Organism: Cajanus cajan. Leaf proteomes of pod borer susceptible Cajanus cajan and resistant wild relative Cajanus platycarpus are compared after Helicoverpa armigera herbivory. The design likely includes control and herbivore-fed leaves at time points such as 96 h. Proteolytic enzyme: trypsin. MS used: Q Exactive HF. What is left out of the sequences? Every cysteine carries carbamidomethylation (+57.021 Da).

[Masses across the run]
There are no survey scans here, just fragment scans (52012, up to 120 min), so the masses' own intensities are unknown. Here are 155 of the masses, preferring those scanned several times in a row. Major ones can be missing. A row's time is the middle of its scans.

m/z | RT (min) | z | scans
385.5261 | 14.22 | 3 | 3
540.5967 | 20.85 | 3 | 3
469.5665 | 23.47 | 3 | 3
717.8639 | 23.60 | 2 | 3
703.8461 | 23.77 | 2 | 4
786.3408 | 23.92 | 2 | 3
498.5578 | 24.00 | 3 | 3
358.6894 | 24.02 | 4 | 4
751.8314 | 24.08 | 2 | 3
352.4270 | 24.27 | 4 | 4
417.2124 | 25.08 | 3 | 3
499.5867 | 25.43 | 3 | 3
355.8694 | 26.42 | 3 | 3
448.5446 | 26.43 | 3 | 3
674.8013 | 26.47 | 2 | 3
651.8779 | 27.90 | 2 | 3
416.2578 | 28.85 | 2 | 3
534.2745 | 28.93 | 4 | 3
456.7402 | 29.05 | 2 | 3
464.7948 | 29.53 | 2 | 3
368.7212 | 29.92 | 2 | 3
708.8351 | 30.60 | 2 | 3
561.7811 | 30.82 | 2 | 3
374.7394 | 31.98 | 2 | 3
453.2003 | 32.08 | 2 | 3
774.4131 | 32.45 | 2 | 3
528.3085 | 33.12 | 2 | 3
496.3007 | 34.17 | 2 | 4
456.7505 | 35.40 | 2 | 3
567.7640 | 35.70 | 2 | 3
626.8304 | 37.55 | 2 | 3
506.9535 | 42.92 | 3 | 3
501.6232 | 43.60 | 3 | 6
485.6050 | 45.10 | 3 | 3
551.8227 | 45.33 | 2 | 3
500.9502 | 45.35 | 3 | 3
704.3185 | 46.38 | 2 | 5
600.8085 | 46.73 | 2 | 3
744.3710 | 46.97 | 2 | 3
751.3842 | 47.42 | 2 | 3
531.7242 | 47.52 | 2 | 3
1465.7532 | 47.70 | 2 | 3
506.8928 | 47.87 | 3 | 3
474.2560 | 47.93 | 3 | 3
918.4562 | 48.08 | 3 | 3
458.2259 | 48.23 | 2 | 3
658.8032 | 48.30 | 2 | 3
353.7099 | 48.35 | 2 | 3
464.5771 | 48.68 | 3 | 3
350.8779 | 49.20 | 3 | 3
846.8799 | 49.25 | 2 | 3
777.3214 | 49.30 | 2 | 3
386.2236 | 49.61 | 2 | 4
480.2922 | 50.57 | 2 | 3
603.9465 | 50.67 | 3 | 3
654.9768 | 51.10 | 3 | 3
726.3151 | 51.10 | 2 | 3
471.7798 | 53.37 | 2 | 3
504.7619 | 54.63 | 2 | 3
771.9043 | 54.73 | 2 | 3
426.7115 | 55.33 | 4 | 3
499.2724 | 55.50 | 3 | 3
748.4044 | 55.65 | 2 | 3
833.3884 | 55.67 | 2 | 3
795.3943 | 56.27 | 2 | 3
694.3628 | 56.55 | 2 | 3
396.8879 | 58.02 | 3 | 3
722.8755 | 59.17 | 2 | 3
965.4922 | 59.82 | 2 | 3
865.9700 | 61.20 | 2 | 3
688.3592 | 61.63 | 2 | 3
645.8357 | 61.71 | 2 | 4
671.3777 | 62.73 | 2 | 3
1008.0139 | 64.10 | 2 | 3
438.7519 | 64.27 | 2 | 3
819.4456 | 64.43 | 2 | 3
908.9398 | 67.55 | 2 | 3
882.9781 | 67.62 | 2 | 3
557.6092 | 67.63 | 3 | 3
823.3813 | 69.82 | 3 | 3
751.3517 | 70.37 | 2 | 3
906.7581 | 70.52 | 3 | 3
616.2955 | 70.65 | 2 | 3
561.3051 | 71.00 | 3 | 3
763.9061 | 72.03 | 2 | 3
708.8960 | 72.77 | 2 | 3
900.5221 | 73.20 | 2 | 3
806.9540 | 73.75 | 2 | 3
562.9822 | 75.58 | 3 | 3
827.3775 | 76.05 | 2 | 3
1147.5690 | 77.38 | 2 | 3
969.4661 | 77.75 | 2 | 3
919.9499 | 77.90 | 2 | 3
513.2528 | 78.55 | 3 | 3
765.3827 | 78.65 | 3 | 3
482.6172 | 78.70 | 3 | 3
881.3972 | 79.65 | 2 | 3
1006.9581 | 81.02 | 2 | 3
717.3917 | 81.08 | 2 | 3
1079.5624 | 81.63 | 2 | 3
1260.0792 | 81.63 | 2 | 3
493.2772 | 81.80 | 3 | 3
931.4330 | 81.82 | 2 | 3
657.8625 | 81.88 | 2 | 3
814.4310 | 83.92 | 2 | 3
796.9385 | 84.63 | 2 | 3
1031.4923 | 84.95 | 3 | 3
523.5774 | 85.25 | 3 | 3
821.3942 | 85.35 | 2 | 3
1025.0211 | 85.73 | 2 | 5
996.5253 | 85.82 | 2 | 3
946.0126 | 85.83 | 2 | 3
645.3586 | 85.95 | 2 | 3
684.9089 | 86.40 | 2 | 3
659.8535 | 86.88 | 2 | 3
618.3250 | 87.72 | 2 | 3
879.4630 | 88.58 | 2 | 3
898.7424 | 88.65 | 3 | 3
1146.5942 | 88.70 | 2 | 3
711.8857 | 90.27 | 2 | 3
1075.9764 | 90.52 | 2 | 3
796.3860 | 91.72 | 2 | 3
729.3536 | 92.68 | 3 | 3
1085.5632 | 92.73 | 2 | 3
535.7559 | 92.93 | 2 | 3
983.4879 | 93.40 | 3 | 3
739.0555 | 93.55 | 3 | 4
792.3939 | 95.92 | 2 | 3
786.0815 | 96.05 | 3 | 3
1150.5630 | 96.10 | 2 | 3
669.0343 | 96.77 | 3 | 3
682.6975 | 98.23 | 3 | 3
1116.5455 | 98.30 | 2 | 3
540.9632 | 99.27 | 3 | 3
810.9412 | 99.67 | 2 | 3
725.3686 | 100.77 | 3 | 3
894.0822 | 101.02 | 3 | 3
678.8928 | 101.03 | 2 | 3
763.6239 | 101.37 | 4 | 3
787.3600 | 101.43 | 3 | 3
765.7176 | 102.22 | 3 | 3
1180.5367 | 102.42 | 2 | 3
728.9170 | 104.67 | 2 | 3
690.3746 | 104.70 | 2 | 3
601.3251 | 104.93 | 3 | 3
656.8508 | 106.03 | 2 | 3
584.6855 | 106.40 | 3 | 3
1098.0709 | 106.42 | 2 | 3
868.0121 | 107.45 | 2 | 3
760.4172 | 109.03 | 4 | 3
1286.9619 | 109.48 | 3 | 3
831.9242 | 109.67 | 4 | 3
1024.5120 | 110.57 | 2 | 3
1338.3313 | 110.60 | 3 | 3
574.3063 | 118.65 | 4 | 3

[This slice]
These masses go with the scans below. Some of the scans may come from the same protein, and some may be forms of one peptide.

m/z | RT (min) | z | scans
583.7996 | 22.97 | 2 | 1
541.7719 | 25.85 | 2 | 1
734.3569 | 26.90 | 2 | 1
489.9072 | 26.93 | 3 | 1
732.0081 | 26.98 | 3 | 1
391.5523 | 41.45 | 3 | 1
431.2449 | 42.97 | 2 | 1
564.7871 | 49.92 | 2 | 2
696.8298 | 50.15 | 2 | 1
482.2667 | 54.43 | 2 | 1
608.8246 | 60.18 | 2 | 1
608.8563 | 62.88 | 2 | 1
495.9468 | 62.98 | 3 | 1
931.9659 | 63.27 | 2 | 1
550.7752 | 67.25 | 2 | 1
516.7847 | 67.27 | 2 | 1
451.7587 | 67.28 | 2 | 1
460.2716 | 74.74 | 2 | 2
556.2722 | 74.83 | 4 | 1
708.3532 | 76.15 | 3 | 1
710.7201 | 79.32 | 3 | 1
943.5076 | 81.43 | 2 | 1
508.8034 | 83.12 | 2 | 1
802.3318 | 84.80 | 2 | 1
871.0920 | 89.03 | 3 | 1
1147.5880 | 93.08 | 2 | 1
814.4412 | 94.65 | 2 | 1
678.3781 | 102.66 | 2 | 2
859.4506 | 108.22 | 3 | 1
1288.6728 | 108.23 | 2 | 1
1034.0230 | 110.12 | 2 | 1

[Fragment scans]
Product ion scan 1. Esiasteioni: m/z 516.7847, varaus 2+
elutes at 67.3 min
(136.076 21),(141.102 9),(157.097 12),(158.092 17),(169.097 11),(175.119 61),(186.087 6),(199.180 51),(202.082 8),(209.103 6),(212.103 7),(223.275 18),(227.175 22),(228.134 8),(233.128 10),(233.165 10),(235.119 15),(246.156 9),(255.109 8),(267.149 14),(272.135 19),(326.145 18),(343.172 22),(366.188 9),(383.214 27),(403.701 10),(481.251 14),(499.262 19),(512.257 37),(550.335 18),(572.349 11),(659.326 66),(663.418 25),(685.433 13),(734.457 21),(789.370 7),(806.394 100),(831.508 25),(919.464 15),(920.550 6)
Marked peaks: {"806.394": "y6", "659.326": "y5", "175.119": "y1", "199.180": "a2", "512.257": "y4", "383.214": "y3", "227.175": "b2", "158.092": "y1-NH3", "403.701": "y6++", "366.188": "y3-NH3", "246.156": "y2", "789.370": "y6-NH3", "209.103": "internal-HA"}
Top candidate: LLFFEHAR
Confidence: confident

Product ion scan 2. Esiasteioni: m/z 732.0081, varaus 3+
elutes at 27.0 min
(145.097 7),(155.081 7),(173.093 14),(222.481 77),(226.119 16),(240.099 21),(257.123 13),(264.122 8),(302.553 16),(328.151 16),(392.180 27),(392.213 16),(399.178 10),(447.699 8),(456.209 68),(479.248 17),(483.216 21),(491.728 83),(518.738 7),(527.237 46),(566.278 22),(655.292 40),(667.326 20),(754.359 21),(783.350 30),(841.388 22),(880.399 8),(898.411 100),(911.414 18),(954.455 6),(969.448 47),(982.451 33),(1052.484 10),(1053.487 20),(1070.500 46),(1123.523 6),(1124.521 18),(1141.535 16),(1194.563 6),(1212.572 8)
Marked peaks: {"898.411": "y10", "491.728": "b9++", "456.209": "b8++", "969.448": "y11", "527.237": "b5", "1070.500": "y12", "655.292": "b6", "982.451": "b9", "783.350": "b7", "392.180": "b7++", "841.388": "y9", "566.278": "y6", "483.216": "b9-NH3++", "754.359": "y8", "667.326": "y7", "1053.487": "b10", "1124.521": "b11", "911.414": "b8", "479.248": "y5", "1141.535": "y13", "328.151": "b6++", "392.213": "y4", "173.093": "internal-AT", "257.123": "internal-QQ", "399.178": "b4", "1052.484": "y12-H2O", "1212.572": "y14", "264.122": "b5++", "447.699": "b8-NH3++", "880.399": "y10-H2O", "518.738": "b10-NH3++", "145.097": "internal-AT-CO", "155.081": "internal-AT-H2O", "1194.563": "y14-H2O", "954.455": "a9", "1123.523": "y13-H2O"}
Top candidate: HGFGQQQQAAATAGSSTSSSGTK
Confidence: confident

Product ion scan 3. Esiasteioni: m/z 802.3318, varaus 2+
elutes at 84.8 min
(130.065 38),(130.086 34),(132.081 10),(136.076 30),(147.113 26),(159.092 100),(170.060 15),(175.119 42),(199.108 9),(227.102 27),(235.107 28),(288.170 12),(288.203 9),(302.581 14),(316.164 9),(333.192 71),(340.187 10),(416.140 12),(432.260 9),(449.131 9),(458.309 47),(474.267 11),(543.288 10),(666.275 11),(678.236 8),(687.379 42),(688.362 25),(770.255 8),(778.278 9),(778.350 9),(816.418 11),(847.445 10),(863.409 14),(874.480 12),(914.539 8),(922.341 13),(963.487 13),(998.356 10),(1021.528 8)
Marked peaks: no assignments
Top candidate: none found

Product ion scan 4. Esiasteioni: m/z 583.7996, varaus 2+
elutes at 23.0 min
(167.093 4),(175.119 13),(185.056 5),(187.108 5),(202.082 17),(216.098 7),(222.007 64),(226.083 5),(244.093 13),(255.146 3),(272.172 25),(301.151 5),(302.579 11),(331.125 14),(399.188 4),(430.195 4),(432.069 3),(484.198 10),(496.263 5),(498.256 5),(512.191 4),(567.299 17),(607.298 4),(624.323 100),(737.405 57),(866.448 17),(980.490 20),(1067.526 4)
Marked peaks: {"624.323": "y6", "737.405": "y7", "272.172": "y2", "980.490": "y9", "202.082": "internal-SN", "567.299": "y5", "866.448": "y8", "331.125": "internal-SNE", "244.093": "internal-NE", "175.119": "y1", "216.098": "internal-GAS", "496.263": "y4", "226.083": "internal-NE-H2O", "187.108": "b2", "301.151": "b3", "607.298": "y6-NH3", "1067.526": "y10", "430.195": "b4", "255.146": "y2-NH3"}
Top candidate: VSNELGASHPR
Confidence: confident

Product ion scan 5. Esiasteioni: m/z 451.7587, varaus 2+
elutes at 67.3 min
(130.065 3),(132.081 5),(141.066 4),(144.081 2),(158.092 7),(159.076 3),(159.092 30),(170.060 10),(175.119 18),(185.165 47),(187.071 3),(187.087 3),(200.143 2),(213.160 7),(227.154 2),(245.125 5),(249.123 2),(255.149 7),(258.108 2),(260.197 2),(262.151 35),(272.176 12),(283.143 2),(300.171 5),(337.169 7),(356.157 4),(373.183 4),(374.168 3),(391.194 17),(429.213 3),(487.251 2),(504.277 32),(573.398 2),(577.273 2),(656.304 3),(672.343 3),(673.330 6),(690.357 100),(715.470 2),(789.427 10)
Marked peaks: {"690.357": "y5", "185.165": "a2", "262.151": "y2", "159.092": "immonium W", "175.119": "y1", "391.194": "y3", "272.176": "internal-LW-CO", "789.427": "y6", "337.169": "y5-NH3++", "213.160": "b2", "158.092": "y1-NH3", "673.330": "y5-NH3", "245.125": "y2-NH3", "300.171": "internal-LW", "373.183": "y3-H2O", "672.343": "y5-H2O", "374.168": "y3-NH3", "429.213": "internal-LWE", "577.273": "y4"}
Top candidate: LVLWESR
Confidence: confident

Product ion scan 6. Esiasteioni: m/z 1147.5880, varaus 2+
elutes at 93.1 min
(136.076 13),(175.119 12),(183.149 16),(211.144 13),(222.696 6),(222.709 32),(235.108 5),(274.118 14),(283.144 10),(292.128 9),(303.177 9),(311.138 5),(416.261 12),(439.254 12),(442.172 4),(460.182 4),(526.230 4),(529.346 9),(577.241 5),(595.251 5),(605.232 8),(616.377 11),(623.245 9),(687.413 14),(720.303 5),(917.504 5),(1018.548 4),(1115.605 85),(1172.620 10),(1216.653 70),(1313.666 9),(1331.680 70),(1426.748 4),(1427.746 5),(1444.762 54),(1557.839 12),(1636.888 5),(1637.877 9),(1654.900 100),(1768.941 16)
Marked peaks: {"1654.900": "y15", "1115.605": "y10", "1331.680": "y12", "1216.653": "y11", "1444.762": "y13", "183.149": "internal-PI-CO", "1768.941": "y16", "274.118": "b3-H2O", "687.413": "y6", "136.076": "immonium Y", "211.144": "internal-PI", "439.254": "internal-PILD", "1557.839": "y14", "175.119": "y1", "416.261": "y3", "616.377": "y5", "283.144": "internal-FY-CO", "303.177": "y2", "292.128": "b3", "1313.666": "y12-H2O", "529.346": "y4", "1637.877": "y15-NH3", "623.245": "b6-NH3", "311.138": "internal-FY", "917.504": "y8", "1636.888": "y15-H2O", "720.303": "b7-NH3", "1427.746": "y13-NH3", "235.108": "internal-SF", "526.230": "b5", "1426.748": "y13-H2O", "1018.548": "y9"}
Top candidate: GSFYANPILDTPTTEASLIQR
Confidence: confident

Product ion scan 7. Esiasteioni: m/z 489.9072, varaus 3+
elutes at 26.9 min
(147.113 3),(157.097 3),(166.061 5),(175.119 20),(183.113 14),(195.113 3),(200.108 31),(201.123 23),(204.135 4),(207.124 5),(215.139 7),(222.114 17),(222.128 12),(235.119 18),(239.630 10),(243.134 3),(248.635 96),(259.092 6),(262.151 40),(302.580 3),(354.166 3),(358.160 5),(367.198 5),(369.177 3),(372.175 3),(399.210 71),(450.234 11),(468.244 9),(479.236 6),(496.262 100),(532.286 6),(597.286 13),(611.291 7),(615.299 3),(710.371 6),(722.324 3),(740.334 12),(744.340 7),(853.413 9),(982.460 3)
Marked peaks: {"496.262": "y4", "248.635": "y4++", "399.210": "y3", "262.151": "y2", "200.108": "y3++", "201.123": "a2", "175.119": "y1", "235.119": "b4-NH3++", "597.286": "b5-H2O", "740.334": "y6", "239.630": "y4-H2O++", "468.244": "b4-H2O", "853.413": "y7", "215.139": "internal-EL-CO", "611.291": "y5", "710.371": "b6-H2O", "259.092": "internal-EE", "479.236": "y4-NH3", "358.160": "internal-LED", "354.166": "internal-EEL-H2O", "722.324": "y6-H2O", "243.134": "internal-EL", "982.460": "y8", "615.299": "b5", "372.175": "internal-EEL"}
Top candidate: EVKEELEDPHSR
Confidence: confident

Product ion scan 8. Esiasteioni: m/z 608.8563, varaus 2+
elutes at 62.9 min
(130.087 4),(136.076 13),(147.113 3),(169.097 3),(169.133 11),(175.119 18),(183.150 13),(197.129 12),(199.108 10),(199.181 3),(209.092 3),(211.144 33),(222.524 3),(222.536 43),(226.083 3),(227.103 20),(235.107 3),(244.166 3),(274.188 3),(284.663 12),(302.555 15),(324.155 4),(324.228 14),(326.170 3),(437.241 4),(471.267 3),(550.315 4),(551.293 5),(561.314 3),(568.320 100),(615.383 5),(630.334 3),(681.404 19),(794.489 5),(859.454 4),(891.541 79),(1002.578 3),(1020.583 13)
Marked peaks: {"568.320": "y6", "891.541": "y9", "211.144": "internal-PL", "227.103": "internal-PE", "681.404": "y7", "175.119": "y1", "324.228": "internal-PLI", "183.150": "internal-PL-CO", "1020.583": "y10", "284.663": "y6++", "197.129": "b2", "169.133": "a2", "199.108": "internal-PE-CO", "794.489": "y8", "551.293": "y6-NH3", "437.241": "internal-PEPL", "550.315": "y11-H2O++", "324.155": "internal-PEP", "1002.578": "y10-H2O", "326.170": "b3", "471.267": "y5", "209.092": "internal-PE-H2O", "169.097": "internal-PA"}
Top candidate: VPEPLIPPAGAR
Confidence: confident

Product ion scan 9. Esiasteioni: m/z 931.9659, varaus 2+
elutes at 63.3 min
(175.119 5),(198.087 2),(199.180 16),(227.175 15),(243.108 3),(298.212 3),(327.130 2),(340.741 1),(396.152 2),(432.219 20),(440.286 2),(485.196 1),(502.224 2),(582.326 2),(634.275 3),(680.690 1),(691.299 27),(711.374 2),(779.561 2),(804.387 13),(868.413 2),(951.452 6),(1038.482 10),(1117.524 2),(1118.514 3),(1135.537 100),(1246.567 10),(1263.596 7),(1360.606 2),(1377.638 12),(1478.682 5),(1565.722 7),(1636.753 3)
Marked peaks: {"1135.537": "y10", "691.299": "y6", "432.219": "y3", "199.180": "a2", "227.175": "b2", "804.387": "y7", "1377.638": "y12", "1246.567": "y11-NH3", "1038.482": "y9", "1565.722": "y14", "1263.596": "y11", "951.452": "y8", "1478.682": "y13", "175.119": "y1", "298.212": "b3", "1636.753": "y15", "243.108": "internal-NQ", "634.275": "y5", "1118.514": "y10-NH3", "1117.524": "y10-H2O", "582.326": "b6-H2O", "1360.606": "y12-NH3"}
Top candidate: LLASTNQPSFIGSDQER
Confidence: confident

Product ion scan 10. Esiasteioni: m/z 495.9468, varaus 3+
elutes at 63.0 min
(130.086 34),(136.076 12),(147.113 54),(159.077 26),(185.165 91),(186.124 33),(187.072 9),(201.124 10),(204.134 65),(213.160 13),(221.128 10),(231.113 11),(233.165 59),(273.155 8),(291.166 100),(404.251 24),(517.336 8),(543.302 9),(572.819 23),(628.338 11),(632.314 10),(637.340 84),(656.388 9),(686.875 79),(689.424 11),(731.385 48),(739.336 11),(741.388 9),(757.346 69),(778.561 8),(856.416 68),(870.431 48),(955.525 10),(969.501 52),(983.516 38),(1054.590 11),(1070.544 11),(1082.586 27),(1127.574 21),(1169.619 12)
Marked peaks: {"291.166": "y3", "185.165": "a2", "637.340": "y11++", "686.875": "y12++", "204.134": "y2", "147.113": "y1", "969.501": "b8", "130.086": "y1-NH3", "186.124": "y2-H2O", "1082.586": "b9", "404.251": "y4", "572.819": "y10++", "213.160": "b2", "628.338": "y11-H2O++", "1054.590": "a9", "201.124": "internal-LS", "273.155": "y3-H2O", "517.336": "y5"}
Top candidate: IVENLREDILSGK
Confidence: confident

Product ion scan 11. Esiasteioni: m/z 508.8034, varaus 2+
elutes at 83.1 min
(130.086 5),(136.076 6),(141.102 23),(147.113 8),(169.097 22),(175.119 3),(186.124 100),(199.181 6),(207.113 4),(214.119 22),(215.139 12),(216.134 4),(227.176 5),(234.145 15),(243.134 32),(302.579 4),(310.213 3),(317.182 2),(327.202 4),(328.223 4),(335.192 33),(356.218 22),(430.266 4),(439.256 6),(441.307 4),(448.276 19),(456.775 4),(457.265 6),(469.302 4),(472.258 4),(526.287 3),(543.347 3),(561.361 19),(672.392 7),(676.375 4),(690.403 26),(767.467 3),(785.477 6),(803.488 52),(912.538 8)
Marked peaks: {"186.124": "a2", "803.488": "y7", "335.192": "y3", "243.134": "internal-LE", "690.403": "y6", "356.218": "internal-LEL", "214.119": "b2", "448.276": "y4", "561.361": "y5", "234.145": "y2", "215.139": "internal-LT", "147.113": "y1", "672.392": "y6-H2O", "199.181": "internal-LL-CO", "785.477": "y7-H2O", "457.265": "internal-ELLT", "227.176": "internal-LL", "130.086": "y1-NH3", "216.134": "y2-H2O", "327.202": "b3", "430.266": "y4-H2O", "328.223": "internal-LLT", "469.302": "internal-LELL", "310.213": "internal-LLT-H2O", "543.347": "y5-H2O", "317.182": "y3-H2O"}
Top candidate: NVLELLTSK
Confidence: confident

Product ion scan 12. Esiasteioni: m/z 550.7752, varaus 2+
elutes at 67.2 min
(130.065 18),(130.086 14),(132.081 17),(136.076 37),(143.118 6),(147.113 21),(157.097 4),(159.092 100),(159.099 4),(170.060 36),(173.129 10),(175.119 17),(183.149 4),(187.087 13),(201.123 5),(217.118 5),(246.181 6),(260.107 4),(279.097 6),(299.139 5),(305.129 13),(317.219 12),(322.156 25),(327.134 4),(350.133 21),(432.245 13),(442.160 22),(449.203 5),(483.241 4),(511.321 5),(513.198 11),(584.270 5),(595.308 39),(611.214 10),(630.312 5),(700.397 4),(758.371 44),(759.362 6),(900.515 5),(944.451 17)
Marked peaks: {"159.092": "immonium W", "758.371": "y6", "595.308": "y5", "136.076": "immonium Y", "442.160": "internal-YYD", "350.133": "internal-YDA", "147.113": "y1", "944.451": "y7", "130.086": "y1-NH3", "432.245": "y4", "317.219": "y3", "513.198": "internal-YYDA", "279.097": "internal-YD", "246.181": "y2", "449.203": "internal-YDAV", "299.139": "internal-YY-CO", "327.134": "internal-YY", "157.097": "b2"}
Top candidate: GVWYYDAVK
Confidence: confident

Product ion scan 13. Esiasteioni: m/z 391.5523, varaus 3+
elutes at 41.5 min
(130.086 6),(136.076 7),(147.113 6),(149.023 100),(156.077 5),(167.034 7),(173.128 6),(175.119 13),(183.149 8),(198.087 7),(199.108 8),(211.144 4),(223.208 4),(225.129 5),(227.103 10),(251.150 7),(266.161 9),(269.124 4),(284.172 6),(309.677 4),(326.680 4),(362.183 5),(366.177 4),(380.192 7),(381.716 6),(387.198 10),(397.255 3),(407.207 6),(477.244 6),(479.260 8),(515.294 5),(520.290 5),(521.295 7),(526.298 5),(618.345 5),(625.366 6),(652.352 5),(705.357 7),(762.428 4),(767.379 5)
Marked peaks: {"266.161": "y2-H2O", "130.086": "y1-NH3", "147.113": "y1", "381.716": "y6++", "284.172": "y2", "625.366": "y5", "526.298": "y4", "762.428": "y6", "397.255": "y3"}
Top candidate: APELHVEIHK
Confidence: probable

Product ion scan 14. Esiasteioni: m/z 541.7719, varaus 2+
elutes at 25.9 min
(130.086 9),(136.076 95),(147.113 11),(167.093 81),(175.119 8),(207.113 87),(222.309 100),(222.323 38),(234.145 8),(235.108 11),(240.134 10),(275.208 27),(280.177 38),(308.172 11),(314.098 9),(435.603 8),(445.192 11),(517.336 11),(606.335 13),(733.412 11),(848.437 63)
Marked peaks: no assignments
Top candidate: no confident match

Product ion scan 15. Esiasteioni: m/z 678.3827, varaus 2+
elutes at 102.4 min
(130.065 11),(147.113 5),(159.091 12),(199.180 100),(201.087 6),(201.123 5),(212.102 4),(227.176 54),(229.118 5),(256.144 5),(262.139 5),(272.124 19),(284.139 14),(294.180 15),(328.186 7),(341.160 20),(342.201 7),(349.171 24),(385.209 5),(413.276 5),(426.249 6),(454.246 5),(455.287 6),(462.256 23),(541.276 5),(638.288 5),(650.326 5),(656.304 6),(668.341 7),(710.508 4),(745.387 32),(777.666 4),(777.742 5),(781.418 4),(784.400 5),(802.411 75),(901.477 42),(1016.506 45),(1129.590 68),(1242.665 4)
Marked peaks: {"199.180": "a2", "802.411": "y7", "1129.590": "y10", "227.176": "b2", "1016.506": "y9", "901.477": "y8", "745.387": "y6", "349.171": "y3", "462.256": "y4", "341.160": "internal-GPW", "272.124": "internal-DVG", "284.139": "internal-PW", "159.091": "immonium W", "342.201": "internal-LLD", "328.186": "internal-LDV", "455.287": "b4", "229.118": "internal-LD", "454.246": "internal-GPWL", "201.123": "internal-LS", "147.113": "y1", "262.139": "y2", "784.400": "y7-H2O", "385.209": "internal-LDVG", "256.144": "internal-PW-CO", "1242.665": "y11"}
Top candidate: LLLDVGPWLSDK
Confidence: confident

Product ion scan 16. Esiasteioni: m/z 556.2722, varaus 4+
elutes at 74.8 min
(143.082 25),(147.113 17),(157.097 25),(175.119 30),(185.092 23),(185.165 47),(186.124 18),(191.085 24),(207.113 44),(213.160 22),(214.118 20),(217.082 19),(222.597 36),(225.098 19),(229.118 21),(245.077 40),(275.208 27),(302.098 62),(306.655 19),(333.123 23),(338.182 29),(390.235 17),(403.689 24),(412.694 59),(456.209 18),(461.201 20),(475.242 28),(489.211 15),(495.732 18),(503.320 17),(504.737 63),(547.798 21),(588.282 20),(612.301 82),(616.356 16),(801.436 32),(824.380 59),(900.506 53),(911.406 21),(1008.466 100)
Marked peaks: no assignments
Top candidate: no confident match

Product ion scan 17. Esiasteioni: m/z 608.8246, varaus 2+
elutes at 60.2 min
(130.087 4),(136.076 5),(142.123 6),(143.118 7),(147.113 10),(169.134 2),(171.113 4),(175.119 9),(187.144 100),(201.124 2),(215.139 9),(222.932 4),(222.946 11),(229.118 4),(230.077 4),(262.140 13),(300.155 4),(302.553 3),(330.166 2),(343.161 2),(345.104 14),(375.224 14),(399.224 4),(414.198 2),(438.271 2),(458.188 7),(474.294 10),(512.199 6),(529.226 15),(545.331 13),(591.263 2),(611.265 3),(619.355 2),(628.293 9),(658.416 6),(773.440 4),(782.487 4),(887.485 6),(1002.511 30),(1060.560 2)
Marked peaks: {"187.144": "a2", "1002.511": "y9", "375.224": "y3", "345.104": "internal-DND", "262.140": "y2", "545.331": "y5", "147.113": "y1", "474.294": "y4", "215.139": "b2", "458.188": "internal-IDND", "143.118": "internal-AV-CO", "887.485": "y8", "658.416": "y6", "230.077": "internal-DN", "773.440": "y7", "229.118": "internal-ID", "399.224": "internal-DIAV", "130.087": "y1-NH3", "300.155": "internal-DIA", "171.113": "internal-AV", "330.166": "b3", "414.198": "internal-NDIA", "201.124": "internal-ID-CO", "343.161": "internal-IDN"}
Top candidate: TIDNDIAVIDK
Confidence: confident

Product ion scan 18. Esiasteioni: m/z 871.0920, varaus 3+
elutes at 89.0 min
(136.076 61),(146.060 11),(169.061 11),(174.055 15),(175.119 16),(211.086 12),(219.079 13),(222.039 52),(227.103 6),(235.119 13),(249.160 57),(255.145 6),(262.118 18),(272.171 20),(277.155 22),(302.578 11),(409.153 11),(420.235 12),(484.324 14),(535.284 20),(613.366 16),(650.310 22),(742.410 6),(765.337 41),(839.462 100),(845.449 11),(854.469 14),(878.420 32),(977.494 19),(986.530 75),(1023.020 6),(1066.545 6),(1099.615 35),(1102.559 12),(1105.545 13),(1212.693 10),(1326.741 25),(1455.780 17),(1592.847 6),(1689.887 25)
Marked peaks: no assignments
Top candidate: no confident match

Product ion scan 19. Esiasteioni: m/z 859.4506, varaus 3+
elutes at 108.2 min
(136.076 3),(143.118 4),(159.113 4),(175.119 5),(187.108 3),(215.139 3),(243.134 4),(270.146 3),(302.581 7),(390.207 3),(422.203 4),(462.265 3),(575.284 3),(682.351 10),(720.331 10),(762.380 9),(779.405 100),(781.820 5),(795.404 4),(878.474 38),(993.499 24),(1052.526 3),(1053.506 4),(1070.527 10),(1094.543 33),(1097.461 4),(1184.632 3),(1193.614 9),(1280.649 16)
Marked peaks: {"779.405": "y7", "878.474": "y8", "1094.543": "y10", "993.499": "y9", "1280.649": "y12", "682.351": "y6", "1070.527": "b11", "762.380": "y7-NH3", "1193.614": "y11", "175.119": "y1", "243.134": "b2", "159.113": "internal-SV-CO", "1053.506": "b11-NH3", "390.207": "y7++", "462.265": "y4", "187.108": "internal-SV", "215.139": "a2", "575.284": "b5", "1052.526": "b11-H2O", "136.076": "immonium Y"}
Top candidate: IEQGFGPNGLGILSVTDVPGYSSLR
Confidence: confident

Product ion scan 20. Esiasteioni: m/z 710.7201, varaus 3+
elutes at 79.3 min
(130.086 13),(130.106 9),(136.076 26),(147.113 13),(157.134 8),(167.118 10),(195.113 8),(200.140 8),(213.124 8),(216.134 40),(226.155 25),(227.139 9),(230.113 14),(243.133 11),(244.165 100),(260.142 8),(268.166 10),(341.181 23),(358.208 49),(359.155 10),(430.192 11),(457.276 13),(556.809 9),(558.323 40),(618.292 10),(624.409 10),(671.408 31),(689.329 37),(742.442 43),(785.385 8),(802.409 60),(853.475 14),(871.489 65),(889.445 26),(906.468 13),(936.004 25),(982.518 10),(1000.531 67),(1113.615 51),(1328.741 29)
Marked peaks: {"244.165": "y2", "1000.531": "y9", "871.489": "y8", "802.409": "b7", "1113.615": "y10", "358.208": "y3", "742.442": "y7", "216.134": "internal-SK", "558.323": "y5", "689.329": "b6", "671.408": "y6", "1328.741": "y12", "889.445": "b8", "936.004": "y17++", "226.155": "y2-H2O", "341.181": "y3-NH3", "230.113": "internal-TQ", "853.475": "y8-H2O", "147.113": "y1", "130.086": "y1-NH3", "457.276": "y4", "430.192": "internal-TQEA", "243.133": "internal-LE", "618.292": "b5", "359.155": "internal-TQE", "982.518": "y9-H2O", "227.139": "y2-NH3", "556.809": "b10-H2O++", "260.142": "b2", "785.385": "b7-NH3"}
Top candidate: KMTQEAISKLEEALTVNPK
Confidence: confident

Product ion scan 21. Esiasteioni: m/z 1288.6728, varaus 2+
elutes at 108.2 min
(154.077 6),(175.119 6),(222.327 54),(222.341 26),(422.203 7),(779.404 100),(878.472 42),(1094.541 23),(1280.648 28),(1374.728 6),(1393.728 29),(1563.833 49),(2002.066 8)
Same neutral mass as scan 19, in a different charge state and at about the same time. The peaks in common include scan 19's y1, y7, y8, y10 and y12.
Marked peaks: {"779.404": "y7", "1563.833": "y15", "878.472": "y8", "1393.728": "y13", "1280.648": "y12", "1094.541": "y10", "2002.066": "y20", "175.119": "y1"}
Top candidate: IEQGFGPNGLGILSVTDVPGYSSLR
Confidence: probable

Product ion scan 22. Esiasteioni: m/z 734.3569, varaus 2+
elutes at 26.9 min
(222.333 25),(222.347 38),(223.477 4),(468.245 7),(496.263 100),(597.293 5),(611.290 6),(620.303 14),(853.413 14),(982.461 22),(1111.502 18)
The same neutral mass as scan 7, in a different charge state and at about the same time. Shared peaks include scan 7's y4, y5, y7 and y8.
Marked peaks: {"496.263": "y4", "982.461": "y8", "1111.502": "y9", "620.303": "y10++", "853.413": "y7", "468.245": "b4-H2O", "611.290": "y5", "597.293": "b5-H2O"}
Top candidate: EVKEELEDPHSR
Confidence: confident

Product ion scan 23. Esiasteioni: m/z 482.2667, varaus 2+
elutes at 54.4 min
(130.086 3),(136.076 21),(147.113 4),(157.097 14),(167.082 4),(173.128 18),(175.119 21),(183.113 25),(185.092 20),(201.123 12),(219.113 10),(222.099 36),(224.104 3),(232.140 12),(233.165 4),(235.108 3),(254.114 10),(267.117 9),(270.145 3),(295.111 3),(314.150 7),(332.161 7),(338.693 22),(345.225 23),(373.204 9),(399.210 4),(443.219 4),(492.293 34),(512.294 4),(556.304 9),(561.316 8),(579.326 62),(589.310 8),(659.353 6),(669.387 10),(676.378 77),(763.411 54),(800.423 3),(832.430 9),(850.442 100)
Marked peaks: {"850.442": "y8", "676.378": "y6", "579.326": "y5", "763.411": "y7", "492.293": "y4", "183.113": "b2-H2O", "345.225": "y3", "338.693": "y6++", "175.119": "y1", "185.092": "internal-SP", "173.128": "a2", "157.097": "internal-SP-CO", "201.123": "b2", "232.140": "y2", "832.430": "y8-H2O", "373.204": "y7-H2O++", "561.316": "y5-H2O", "314.150": "internal-PSF-H2O", "332.161": "internal-PSF", "659.353": "y6-NH3", "167.082": "internal-SP-H2O", "270.145": "b3-H2O", "235.108": "internal-SF"}
Top candidate: ISSPSFIGR
Confidence: confident

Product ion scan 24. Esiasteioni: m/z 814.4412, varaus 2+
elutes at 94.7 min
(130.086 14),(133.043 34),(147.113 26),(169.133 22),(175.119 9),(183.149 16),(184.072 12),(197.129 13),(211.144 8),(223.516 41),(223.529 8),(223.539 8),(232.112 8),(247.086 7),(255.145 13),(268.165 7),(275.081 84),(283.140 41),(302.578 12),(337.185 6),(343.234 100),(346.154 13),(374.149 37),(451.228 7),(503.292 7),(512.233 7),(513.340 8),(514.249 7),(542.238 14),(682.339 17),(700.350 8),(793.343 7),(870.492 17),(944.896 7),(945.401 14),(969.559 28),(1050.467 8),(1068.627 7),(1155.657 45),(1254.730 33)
Marked peaks: {"343.234": "y3", "275.081": "b3", "1155.657": "y11", "374.149": "b4", "133.043": "immonium C(cam)", "1254.730": "y12", "969.559": "y9", "147.113": "y1", "169.133": "internal-PV-CO", "870.492": "y8", "183.149": "internal-IP-CO", "130.086": "y1-NH3", "542.238": "b6-H2O", "346.154": "a4", "197.129": "internal-PV", "211.144": "internal-IP", "513.340": "y5", "268.165": "internal-GIP", "1068.627": "y10", "247.086": "a3"}
Top candidate: GGCVVSVVDELGIPVK
Confidence: confident

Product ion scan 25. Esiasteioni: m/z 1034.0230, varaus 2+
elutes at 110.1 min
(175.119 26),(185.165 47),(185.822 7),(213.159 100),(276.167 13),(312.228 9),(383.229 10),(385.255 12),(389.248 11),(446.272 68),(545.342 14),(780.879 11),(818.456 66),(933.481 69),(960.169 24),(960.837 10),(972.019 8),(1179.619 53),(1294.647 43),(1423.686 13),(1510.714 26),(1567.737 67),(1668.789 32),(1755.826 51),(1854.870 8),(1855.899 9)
Marked peaks: {"213.159": "b2", "933.481": "y8", "446.272": "y4", "1567.737": "y14", "818.456": "y7", "1179.619": "y10", "1755.826": "y16", "185.165": "a2", "1294.647": "y11", "1668.789": "y15", "1510.714": "y13", "175.119": "y1", "545.342": "y5", "1423.686": "y12", "276.167": "y2", "389.248": "y3", "312.228": "b3"}
Top candidate: VLVSTGSEDFVDCLVGLTR
Confidence: confident

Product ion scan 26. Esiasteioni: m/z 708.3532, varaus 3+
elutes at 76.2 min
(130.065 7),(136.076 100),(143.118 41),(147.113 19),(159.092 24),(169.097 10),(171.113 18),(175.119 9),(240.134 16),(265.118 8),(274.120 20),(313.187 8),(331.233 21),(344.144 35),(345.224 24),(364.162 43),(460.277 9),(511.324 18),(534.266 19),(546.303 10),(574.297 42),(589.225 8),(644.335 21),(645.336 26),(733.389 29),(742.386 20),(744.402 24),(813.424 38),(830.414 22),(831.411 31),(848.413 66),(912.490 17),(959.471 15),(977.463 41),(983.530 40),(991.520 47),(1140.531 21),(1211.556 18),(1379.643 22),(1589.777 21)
Marked peaks: {"136.076": "immonium Y", "848.413": "y7", "364.162": "internal-PEH", "574.297": "internal-PEHPL", "143.118": "a2", "977.463": "y8", "983.530": "b10", "733.389": "y6", "744.402": "b7", "159.092": "immonium W", "1379.643": "y12", "331.233": "y3", "1589.777": "y14", "274.120": "internal-SW", "147.113": "y1", "534.266": "b5", "171.113": "b2", "1211.556": "y10", "912.490": "b9", "240.134": "internal-PAA", "169.097": "internal-AP", "460.277": "y4"}
Top candidate: VAPEHPLPAAYEDSWEALK
Confidence: confident
Probable co-eluting peptide: IDDLQWSPDGLR (2+, m/z 707.85): y1 175.119, b3 344.144, y3 345.224, y6 644.335, y7 830.414

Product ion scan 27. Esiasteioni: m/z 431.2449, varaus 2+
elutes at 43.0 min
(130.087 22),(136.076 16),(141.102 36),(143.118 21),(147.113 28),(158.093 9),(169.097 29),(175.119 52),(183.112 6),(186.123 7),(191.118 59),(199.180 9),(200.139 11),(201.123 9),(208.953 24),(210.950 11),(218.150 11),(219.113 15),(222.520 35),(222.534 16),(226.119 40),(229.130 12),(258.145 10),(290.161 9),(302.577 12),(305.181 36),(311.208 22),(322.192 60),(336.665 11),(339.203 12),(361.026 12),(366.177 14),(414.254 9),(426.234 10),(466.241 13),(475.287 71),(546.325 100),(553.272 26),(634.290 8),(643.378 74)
Marked peaks: {"546.325": "y6", "643.378": "y7", "475.287": "y5", "322.192": "y7++", "191.118": "a2", "226.119": "internal-PAG", "141.102": "internal-AP-CO", "305.181": "y3", "169.097": "internal-AP", "147.113": "y1", "130.087": "y1-NH3", "219.113": "b2", "339.203": "internal-PAGL", "200.139": "y2-H2O", "218.150": "y2", "426.234": "internal-PAGLS", "258.145": "internal-GLS", "201.123": "y2-NH3"}
Top candidate: FAPAGLSAK
Confidence: confident

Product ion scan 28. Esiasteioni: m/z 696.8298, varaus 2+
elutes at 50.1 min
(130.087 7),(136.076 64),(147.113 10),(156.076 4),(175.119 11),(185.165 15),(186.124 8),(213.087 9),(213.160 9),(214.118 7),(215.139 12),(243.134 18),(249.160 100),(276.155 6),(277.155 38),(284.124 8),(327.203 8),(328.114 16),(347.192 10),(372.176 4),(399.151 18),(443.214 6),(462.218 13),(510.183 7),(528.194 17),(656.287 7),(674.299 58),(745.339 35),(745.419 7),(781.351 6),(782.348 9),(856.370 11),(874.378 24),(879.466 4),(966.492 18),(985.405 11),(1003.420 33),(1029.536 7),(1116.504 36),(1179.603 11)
Marked peaks: {"249.160": "a2", "136.076": "immonium Y", "674.299": "y6", "277.155": "b2", "1116.504": "y10", "745.339": "y7", "1003.420": "y9", "874.378": "y8", "399.151": "internal-APDD", "243.134": "internal-IE", "528.194": "internal-PDDAE", "328.114": "internal-PDD", "462.218": "y4", "215.139": "internal-IE-CO", "985.405": "y9-H2O", "856.370": "y8-H2O", "347.192": "y3", "147.113": "y1", "213.087": "internal-PD", "284.124": "internal-APD", "656.287": "y6-H2O", "130.087": "y1-NH3", "276.155": "y2", "443.214": "internal-IEEA", "372.176": "internal-IEE"}
Top candidate: YIIEEAPDDAEK
Confidence: confident

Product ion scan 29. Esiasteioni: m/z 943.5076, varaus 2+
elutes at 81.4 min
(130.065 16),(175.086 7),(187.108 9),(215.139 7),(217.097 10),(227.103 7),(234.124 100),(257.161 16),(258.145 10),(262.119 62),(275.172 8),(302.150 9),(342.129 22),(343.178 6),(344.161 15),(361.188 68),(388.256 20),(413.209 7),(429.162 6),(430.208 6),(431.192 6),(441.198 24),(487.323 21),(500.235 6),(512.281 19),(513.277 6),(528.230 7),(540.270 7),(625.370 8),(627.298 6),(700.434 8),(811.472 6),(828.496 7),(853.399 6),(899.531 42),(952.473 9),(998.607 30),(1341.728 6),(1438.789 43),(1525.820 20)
Marked peaks: no assignments
Top candidate: none found

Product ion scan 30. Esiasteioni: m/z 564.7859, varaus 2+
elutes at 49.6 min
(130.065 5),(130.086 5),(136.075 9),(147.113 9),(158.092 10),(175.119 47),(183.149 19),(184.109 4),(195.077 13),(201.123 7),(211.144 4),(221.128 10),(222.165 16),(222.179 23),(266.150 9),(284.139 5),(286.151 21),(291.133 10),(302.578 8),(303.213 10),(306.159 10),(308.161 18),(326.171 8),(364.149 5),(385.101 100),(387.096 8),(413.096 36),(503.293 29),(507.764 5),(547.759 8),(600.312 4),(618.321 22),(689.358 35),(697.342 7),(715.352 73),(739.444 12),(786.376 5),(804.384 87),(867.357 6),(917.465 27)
Marked peaks: {"804.384": "y7", "175.119": "y1", "689.358": "y6", "503.293": "y4", "917.465": "y8", "618.321": "y5", "183.149": "internal-PL-CO", "308.161": "b3-NH3", "195.077": "b2-NH3", "158.092": "y1-NH3", "326.171": "internal-PLD", "786.376": "y7-H2O", "507.764": "y9++", "211.144": "internal-PL", "184.109": "a2", "600.312": "y5-H2O"}
Top candidate: NPLDADNLTR
Confidence: confident

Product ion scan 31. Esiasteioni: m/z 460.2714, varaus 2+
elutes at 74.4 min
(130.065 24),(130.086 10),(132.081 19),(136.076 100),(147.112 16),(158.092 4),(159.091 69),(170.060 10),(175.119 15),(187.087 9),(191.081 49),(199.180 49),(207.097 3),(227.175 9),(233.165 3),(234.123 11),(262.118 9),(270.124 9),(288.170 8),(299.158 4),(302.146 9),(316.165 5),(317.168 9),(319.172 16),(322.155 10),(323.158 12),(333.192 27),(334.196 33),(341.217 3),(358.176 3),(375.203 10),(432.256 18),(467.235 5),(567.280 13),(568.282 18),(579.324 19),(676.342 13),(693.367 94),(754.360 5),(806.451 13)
Marked peaks: {"693.367": "y6", "199.180": "a2", "579.324": "y5", "432.256": "y4", "319.172": "y3", "175.119": "y1", "806.451": "y7", "676.342": "y6-NH3", "375.203": "internal-INF", "227.175": "b2", "302.146": "y3-NH3", "158.092": "y1-NH3", "341.217": "b3"}
Top candidate: LINFLSGR
Confidence: confident

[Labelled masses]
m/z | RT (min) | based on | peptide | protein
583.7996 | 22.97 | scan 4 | VSNELGASHPR | Protein DETOXIFICATION (A0A151U1Z5)
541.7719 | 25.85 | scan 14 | unassigned | -
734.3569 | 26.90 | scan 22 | EVKEELEDPHSR | Fe2OG dioxygenase domain-containing protein (A0A151TLN1)
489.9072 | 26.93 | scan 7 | EVKEELEDPHSR | Fe2OG dioxygenase domain-containing protein (A0A151TLN1)
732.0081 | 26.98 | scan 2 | HGFGQQQQAAATAGSSTSSSGTK | Mitochondrial import receptor subunit TOM20 (A0A151SMF9)
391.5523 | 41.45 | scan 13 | APELHVEIHK | Mitochondrial import receptor subunit TOM20 (A0A151SMF9)
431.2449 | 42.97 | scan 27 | FAPAGLSAK | Serine/threonine-protein phosphatase 6 regulatory subunit 3 (A0A151R7J9)
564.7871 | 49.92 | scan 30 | NPLDADNLTR | Mitochondrial import receptor subunit TOM20 (A0A151SMF9)
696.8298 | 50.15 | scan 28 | YIIEEAPDDAEK | Serine/threonine-protein phosphatase 6 regulatory subunit 3 (A0A151R7J9)
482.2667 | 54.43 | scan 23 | ISSPSFIGR | Serine/threonine-protein phosphatase 6 regulatory subunit 3 (A0A151R7J9)
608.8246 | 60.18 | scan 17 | TIDNDIAVIDK | PFK
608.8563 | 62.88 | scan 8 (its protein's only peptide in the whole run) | VPEPLIPPAGAR | tryptophan--tRNA ligase (A0A151RK76) (rests on one peptide)
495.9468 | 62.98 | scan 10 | IVENLREDILSGK | Cell division protein ftsY isogeny (A0A151UCJ2)
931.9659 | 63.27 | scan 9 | LLASTNQPSFIGSDQER | PFK
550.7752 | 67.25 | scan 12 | GVWYYDAVK | Gibberellin receptor GID1 (A0A151U6Y5)
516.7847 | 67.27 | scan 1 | LLFFEHAR | Mitochondrial import receptor subunit TOM20 (A0A151SMF9)
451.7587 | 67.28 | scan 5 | LVLWESR | Protein DETOXIFICATION (A0A151U1Z5)
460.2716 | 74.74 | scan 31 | LINFLSGR | Serine/threonine-protein phosphatase 6 regulatory subunit 3 (A0A151R7J9)
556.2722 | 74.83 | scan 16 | unassigned | -
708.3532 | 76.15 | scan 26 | VAPEHPLPAAYEDSWEALK | Gibberellin receptor GID1 (A0A151U6Y5)
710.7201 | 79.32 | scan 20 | KMTQEAISKLEEALTVNPK | Mitochondrial import receptor subunit TOM20 (A0A151SMF9)
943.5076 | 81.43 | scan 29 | unassigned | -
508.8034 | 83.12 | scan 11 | NVLELLTSK | Cell division protein ftsY isogeny (A0A151UCJ2)
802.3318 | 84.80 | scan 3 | unassigned | -
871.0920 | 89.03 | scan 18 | unassigned | -
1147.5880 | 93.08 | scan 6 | GSFYANPILDTPTTEASLIQR | Fe2OG dioxygenase domain-containing protein (A0A151TLN1)
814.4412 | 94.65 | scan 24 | GGCVVSVVDELGIPVK | Cell division protein ftsY isogeny (A0A151UCJ2)
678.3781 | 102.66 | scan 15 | LLLDVGPWLSDK | PFK
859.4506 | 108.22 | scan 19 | IEQGFGPNGLGILSVTDVPGYSSLR | Fe2OG dioxygenase domain-containing protein (A0A151TLN1)
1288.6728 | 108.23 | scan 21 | IEQGFGPNGLGILSVTDVPGYSSLR | Fe2OG dioxygenase domain-containing protein (A0A151TLN1)
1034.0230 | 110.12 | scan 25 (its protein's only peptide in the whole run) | VLVSTGSEDFVDCLVGLTR | Uncharacterized protein (A0A151TU99) (rests on one peptide)

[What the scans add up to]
- Scans 1, 2, 13, 20 and 30: 5 peptides of Mitochondrial import receptor subunit TOM20 (KK1_002241, A0A151SMF9). These scans cover residues 11-18, 28-37, 56-74 and 133-165 of its 209 residues.
- Scans 4 and 5: 2 peptides of Protein DETOXIFICATION (KK1_005940, A0A151U1Z5). These scans cover residues 41-47 and 333-343 of its 502 residues.
- Scans 6, 7, 19, 21 and 22: 3 peptides of Fe2OG dioxygenase domain-containing protein (KK1_021560, A0A151TLN1). These scans cover residues 58-82, 98-109 and 131-151 of its 378 residues.
- Scans 9, 15 and 17: 3 peptides of ATP-dependent 6-phosphofructokinase (PFK, A0A151T133). These scans cover residues 265-275, 390-401 and 490-506 of its 514 residues.
- Scans 10, 11 and 24: 3 peptides of Cell division protein ftsY isogeny (KK1_021300, A0A151UCJ2). These scans cover residues 122-134, 148-156 and 331-346 of its 371 residues.
- Scans 12 and 26: 2 peptides of Gibberellin receptor GID1 (KK1_007749, A0A151U6Y5). These scans cover residues 117-135 and 271-279 of its 321 residues.
- Scans 23, 27, 28 and 31: 4 peptides of Serine/threonine-protein phosphatase 6 regulatory subunit 3 (KK1_040273, A0A151R7J9). These scans cover residues 45-52, 61-72 and 223-240 of its 797 residues.